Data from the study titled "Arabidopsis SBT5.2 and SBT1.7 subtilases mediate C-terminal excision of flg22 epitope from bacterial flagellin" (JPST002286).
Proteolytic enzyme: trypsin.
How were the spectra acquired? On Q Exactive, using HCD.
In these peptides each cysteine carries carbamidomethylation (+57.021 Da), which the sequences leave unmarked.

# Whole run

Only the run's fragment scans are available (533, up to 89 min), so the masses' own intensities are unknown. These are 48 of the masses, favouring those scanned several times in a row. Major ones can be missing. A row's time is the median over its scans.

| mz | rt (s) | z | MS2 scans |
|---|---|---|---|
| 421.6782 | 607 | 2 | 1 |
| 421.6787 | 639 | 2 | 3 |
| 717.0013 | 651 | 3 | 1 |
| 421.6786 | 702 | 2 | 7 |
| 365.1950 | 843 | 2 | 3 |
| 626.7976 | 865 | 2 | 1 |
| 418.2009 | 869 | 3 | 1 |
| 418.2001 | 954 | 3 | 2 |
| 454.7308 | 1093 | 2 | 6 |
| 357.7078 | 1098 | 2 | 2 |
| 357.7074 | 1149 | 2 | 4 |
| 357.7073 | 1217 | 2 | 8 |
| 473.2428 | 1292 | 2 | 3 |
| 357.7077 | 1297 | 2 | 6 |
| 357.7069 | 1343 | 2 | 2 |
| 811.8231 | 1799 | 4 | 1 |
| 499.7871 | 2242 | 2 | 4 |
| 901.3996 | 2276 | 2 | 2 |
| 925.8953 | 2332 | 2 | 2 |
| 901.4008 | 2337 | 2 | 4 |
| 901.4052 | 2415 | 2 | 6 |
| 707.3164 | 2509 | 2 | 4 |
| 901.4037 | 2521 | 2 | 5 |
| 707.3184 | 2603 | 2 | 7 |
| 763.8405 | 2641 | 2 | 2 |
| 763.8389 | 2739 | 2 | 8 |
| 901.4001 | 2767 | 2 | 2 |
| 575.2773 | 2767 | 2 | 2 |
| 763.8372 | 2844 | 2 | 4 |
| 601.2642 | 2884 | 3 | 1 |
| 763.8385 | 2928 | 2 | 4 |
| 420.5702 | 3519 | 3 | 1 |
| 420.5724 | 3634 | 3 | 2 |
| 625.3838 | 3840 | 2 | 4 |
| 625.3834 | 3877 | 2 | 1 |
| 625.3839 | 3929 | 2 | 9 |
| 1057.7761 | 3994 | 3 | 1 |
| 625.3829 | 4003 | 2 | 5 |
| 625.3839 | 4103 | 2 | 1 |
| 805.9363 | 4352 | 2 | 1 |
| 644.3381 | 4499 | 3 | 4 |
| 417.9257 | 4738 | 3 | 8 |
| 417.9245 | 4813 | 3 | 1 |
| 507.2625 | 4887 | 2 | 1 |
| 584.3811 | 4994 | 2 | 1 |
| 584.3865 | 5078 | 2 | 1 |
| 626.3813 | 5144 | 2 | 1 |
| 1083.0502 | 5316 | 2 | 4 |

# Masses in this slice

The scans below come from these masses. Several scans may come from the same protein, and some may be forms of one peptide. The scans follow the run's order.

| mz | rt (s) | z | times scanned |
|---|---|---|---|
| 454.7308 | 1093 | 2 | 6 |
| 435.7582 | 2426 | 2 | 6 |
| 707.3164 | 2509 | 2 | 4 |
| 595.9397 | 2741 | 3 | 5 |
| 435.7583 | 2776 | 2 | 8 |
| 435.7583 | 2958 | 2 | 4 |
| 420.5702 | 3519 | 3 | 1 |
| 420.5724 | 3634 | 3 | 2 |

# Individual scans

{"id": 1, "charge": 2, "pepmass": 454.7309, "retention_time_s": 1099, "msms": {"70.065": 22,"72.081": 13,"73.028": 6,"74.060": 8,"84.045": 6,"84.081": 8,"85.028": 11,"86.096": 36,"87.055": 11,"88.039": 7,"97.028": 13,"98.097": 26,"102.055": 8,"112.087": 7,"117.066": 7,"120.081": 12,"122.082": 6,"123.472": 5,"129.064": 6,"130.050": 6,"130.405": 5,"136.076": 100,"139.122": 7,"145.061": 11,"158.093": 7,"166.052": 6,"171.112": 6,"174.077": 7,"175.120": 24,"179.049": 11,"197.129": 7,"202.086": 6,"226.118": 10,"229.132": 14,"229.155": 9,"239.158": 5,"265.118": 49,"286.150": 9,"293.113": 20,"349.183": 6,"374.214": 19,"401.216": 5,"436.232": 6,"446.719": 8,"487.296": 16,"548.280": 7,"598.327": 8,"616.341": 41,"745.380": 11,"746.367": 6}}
Explained peaks: 70.065 (immonium P), 74.060 (immonium T), 84.045 (immonium E-H2O), 84.081 (immonium K-NH3), 88.039 (immonium D), 102.055 (immonium E), 112.087 (immonium R-NH3), 136.076 (immonium Y), 158.093 (y1-NH3), 175.120 (y1), 265.118 (b2), 401.216 (y3), 745.380 (y6)
Proposed sequence: YTDKEPR
Reliability: 0.35
Alternative assignments: none found
From: Retrotransposon gag domain-containing protein (LOC107814926, A0A1S4C422, Nicotiana tabacum), if the peptide is right

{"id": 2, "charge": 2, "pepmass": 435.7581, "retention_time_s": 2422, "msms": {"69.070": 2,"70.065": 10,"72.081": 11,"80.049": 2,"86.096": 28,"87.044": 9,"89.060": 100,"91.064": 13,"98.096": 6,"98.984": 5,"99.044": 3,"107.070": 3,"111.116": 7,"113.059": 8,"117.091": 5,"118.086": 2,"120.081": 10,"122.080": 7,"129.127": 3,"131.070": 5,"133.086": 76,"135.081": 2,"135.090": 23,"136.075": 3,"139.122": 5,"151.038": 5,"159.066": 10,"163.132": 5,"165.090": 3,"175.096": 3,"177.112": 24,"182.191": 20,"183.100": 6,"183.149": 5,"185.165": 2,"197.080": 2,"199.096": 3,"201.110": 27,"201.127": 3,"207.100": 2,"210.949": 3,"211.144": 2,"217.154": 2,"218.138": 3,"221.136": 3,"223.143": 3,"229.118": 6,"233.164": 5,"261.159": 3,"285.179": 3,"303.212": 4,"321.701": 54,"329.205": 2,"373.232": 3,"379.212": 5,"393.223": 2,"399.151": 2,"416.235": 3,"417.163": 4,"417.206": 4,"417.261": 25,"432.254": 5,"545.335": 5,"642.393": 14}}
Explained peaks: 70.065 (immonium P), 86.096 (immonium L/I), 229.118 (b2), 303.212 (y2), 321.701 (y5++), 379.212 (y6++), 432.254 (y3), 545.335 (y4), 642.393 (y5)
Proposed sequence: LDPIEKR
Reliability: 0.75
Alternative assignments: none found
From: Pectinesterase (LOC104222316, A0A1U7WC95, Nicotiana sylvestris), if the peptide is right

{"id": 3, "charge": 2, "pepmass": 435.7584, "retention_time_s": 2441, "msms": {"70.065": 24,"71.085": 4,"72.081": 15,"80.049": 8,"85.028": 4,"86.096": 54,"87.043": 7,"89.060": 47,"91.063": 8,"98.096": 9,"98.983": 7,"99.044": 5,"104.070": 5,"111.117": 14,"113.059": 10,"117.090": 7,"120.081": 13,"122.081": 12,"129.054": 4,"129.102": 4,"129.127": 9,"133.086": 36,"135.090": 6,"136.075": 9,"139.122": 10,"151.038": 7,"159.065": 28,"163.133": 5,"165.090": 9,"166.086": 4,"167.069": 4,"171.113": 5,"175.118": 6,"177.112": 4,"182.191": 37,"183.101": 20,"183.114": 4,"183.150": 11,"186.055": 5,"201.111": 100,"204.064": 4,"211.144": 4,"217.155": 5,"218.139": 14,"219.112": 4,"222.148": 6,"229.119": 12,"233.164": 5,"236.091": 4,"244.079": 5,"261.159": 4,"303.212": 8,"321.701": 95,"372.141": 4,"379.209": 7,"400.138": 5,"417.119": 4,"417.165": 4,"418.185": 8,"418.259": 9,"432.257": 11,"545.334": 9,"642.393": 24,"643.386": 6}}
Explained peaks: 70.065 (immonium P), 86.096 (immonium L/I), 175.118 (y1), 229.119 (b2), 303.212 (y2), 321.701 (y5++), 379.209 (y6++), 432.257 (y3), 545.334 (y4), 642.393 (y5)
Proposed sequence: LDPIEKR
Reliability: 0.85
Alternative assignments: none found
From: Pectinesterase (LOC104222316, A0A1U7WC95, Nicotiana sylvestris)

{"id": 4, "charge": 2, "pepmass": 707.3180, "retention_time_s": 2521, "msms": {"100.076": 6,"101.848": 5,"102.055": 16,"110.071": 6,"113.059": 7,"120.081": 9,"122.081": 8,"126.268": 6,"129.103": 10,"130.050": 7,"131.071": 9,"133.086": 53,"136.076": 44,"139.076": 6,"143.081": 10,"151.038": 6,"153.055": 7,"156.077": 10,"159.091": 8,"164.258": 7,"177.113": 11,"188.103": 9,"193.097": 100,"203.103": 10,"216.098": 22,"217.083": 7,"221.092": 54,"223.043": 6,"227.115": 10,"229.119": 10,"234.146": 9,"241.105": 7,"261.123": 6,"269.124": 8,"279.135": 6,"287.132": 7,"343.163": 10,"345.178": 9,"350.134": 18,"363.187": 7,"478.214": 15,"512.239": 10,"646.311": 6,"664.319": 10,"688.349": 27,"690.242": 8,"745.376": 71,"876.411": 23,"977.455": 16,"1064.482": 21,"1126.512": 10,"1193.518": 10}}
Explained peaks: 102.055 (immonium E), 129.103 (y1-H2O), 136.076 (immonium Y), 193.097 (a2), 217.083 (internal ES), 221.092 (b2), 229.119 (internal ID), 234.146 (y2), 345.178 (y3-H2O), 350.134 (b3), 363.187 (y3), 478.214 (y4), 688.349 (y6), 745.376 (y7), 876.411 (y8), 977.455 (y9), 1064.482 (y10), 1193.518 (y11)
Proposed sequence: GYESTMGPIDESK
Reliability: 0.99
Alternative assignments: none found
From: Subtilisin-like protease SBT1.7 (SBT1.7, O65351, Arabidopsis thaliana)

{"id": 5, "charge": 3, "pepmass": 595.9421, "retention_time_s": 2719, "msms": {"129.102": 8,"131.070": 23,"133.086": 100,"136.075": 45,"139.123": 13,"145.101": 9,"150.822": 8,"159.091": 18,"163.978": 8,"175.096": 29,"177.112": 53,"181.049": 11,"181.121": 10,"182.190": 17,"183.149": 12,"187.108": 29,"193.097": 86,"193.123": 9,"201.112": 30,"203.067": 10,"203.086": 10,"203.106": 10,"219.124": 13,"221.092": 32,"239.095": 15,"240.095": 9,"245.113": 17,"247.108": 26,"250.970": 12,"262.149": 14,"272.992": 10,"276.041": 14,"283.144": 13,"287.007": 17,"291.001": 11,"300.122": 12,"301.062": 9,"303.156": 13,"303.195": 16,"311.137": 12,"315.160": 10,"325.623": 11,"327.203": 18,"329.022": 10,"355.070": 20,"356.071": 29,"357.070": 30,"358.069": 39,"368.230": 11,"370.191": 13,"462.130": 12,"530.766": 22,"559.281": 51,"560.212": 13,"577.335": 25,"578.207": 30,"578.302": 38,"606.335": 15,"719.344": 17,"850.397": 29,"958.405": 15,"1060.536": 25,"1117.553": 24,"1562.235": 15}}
Explained peaks: 136.075 (immonium Y), 193.097 (a2), 221.092 (b2), 262.149 (y2), 530.766 (y9++), 559.281 (y10++), 850.397 (y7), 1060.536 (y9), 1117.553 (y10)
Proposed sequence: GYESTMGPIDESKESR
Reliability: 0.50
Alternative assignments: none found
From: Subtilisin-like protease SBT1.7 (SBT1.7, O65351, Arabidopsis thaliana), if the peptide is right

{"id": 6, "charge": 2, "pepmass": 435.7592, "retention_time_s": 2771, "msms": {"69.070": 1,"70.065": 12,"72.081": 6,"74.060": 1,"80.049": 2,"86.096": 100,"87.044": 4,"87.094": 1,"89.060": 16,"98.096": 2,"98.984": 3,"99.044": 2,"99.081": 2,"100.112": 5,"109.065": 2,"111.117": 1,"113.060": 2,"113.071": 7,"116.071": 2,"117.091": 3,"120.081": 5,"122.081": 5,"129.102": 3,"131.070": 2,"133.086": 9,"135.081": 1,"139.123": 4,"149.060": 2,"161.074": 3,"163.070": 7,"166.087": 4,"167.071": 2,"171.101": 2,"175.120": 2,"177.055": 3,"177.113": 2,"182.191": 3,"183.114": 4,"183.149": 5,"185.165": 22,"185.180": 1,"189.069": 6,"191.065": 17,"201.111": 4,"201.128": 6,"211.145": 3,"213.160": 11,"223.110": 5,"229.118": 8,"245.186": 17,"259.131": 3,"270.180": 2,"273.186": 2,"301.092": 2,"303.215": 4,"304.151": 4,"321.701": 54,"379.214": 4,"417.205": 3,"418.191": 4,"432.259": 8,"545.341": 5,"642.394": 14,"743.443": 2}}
Same precursor as scan 3, but 5 min later. Shared peaks include scan 3's b2, y1, y2, y3, y4, y5, y5++ and y6++.
Explained peaks: 70.065 (immonium P), 86.096 (immonium L/I), 175.120 (y1), 183.149 (internal PI-CO), 211.145 (internal PI), 229.118 (b2), 303.215 (y2), 321.701 (y5++), 379.214 (y6++), 432.259 (y3), 545.341 (y4), 642.394 (y5)
Proposed sequence: LDPIEKR
Reliability: 0.90
Alternative assignments: none found
From: Pectinesterase (LOC104222316, A0A1U7WC95, Nicotiana sylvestris)

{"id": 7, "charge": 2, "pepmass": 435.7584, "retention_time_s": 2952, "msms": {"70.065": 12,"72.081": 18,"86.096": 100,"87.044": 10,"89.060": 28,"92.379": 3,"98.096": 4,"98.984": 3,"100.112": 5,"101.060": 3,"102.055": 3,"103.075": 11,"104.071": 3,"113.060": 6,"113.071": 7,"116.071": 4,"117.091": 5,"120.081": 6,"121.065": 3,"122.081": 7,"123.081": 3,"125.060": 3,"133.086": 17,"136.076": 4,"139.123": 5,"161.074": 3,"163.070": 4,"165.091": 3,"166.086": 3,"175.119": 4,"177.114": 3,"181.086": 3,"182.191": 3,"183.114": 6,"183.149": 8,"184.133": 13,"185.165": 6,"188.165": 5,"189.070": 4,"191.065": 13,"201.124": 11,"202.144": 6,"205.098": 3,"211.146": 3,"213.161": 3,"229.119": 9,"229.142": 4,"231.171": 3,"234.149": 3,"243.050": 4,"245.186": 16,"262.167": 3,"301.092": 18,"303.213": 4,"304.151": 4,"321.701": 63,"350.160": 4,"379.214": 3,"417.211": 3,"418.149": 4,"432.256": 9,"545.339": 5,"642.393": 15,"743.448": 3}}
Same precursor as scan 3, but 9 min later. Recurring here: that scan's b2, y1, y2, y3, y4, y5, y5++ and y6++.
Explained peaks: 70.065 (immonium P), 86.096 (immonium L/I), 102.055 (immonium E), 175.119 (y1), 183.149 (internal PI-CO), 201.124 (a2), 211.146 (internal PI), 229.119 (b2), 303.213 (y2), 321.701 (y5++), 379.214 (y6++), 432.256 (y3), 545.339 (y4), 642.393 (y5)
Proposed sequence: LDPIEKR
Reliability: 0.90
Alternative assignments: none found
From: Pectinesterase (LOC104222316, A0A1U7WC95, Nicotiana sylvestris)

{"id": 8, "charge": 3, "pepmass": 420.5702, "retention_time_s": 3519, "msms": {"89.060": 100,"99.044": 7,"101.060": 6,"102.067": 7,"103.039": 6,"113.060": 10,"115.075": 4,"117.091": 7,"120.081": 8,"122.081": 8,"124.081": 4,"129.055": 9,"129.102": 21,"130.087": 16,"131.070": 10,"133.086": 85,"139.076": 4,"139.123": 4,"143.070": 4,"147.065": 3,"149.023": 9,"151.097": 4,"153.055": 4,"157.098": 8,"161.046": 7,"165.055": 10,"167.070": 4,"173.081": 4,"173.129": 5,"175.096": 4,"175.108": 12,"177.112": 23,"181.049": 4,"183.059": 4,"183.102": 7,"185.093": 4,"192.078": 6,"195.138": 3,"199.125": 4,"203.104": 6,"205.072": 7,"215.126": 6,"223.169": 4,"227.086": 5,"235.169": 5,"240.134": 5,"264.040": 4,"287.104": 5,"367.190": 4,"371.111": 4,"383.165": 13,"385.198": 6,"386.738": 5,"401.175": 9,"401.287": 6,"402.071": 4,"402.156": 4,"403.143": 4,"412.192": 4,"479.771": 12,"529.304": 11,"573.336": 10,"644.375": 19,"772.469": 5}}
Explained peaks: 175.108 (a2), 185.093 (b2-H2O), 203.104 (b2), 386.738 (y7++), 401.287 (y3), 479.771 (y9++), 529.304 (y10++), 573.336 (y5), 644.375 (y6), 772.469 (y7)
Proposed sequence: TTVGEKAGDIIR
Reliability: 0.90
Alternative assignments: none found
From: Subtilisin-like protease SBT1.7 (SBT1.7, O65351, Arabidopsis thaliana)

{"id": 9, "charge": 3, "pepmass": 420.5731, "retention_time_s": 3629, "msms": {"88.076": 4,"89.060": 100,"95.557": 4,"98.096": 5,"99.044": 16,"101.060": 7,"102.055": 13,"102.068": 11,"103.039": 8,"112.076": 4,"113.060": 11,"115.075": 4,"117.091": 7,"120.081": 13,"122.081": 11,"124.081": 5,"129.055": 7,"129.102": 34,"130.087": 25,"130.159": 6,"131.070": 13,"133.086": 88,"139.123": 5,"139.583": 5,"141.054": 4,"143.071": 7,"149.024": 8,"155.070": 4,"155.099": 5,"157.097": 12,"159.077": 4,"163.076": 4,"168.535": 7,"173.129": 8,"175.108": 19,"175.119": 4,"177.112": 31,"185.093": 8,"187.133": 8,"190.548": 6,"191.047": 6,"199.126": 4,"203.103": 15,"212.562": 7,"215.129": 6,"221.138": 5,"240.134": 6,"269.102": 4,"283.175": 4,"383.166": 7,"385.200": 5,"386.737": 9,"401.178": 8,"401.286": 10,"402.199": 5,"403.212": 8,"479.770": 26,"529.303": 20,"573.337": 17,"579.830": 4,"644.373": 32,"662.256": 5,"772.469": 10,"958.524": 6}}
The same precursor as scan 8, but 2 min later. Recurring here: scan 8's b2, y3, y5, y6, y7, y7++, y9++ and y10++.
Explained peaks: 102.055 (immonium E), 175.108 (a2), 175.119 (y1), 185.093 (b2-H2O), 203.103 (b2), 386.737 (y7++), 401.286 (y3), 479.770 (y9++), 529.303 (y10++), 573.337 (y5), 579.830 (y11++), 644.373 (y6), 772.469 (y7), 958.524 (y9)
Proposed sequence: TTVGEKAGDIIR
Reliability: 0.99
Alternative assignments: none found
From: Subtilisin-like protease SBT1.7 (SBT1.7, O65351, Arabidopsis thaliana)

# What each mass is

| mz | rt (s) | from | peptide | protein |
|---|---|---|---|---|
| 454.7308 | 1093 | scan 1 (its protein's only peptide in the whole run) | YTDKEPR (only a guess) | Retrotransposon gag domain-containing protein (A0A1S4C422), if the peptide is right (rests on one peptide) |
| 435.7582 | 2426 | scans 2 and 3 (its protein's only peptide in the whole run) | LDPIEKR | Pectinesterase (A0A1U7WC95) (rests on one peptide) |
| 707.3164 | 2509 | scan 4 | GYESTMGPIDESK | SBT1.7 |
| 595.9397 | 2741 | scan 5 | GYESTMGPIDESKESR (only a guess) | SBT1.7, if the peptide is right |
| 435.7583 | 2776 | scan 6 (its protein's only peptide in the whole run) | LDPIEKR | Pectinesterase (A0A1U7WC95) (rests on one peptide) |
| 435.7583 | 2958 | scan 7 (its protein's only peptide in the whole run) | LDPIEKR | Pectinesterase (A0A1U7WC95) (rests on one peptide) |
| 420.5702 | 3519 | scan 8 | TTVGEKAGDIIR | SBT1.7 |
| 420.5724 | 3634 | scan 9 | TTVGEKAGDIIR | SBT1.7 |

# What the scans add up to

- Scans 4, 8 and 9: 2 peptides of Subtilisin-like protease SBT1.7 (SBT1.7, O65351, Arabidopsis thaliana). These scans cover residues 189-201 and 447-458 of its 757 residues. Scan 5 may belong here too.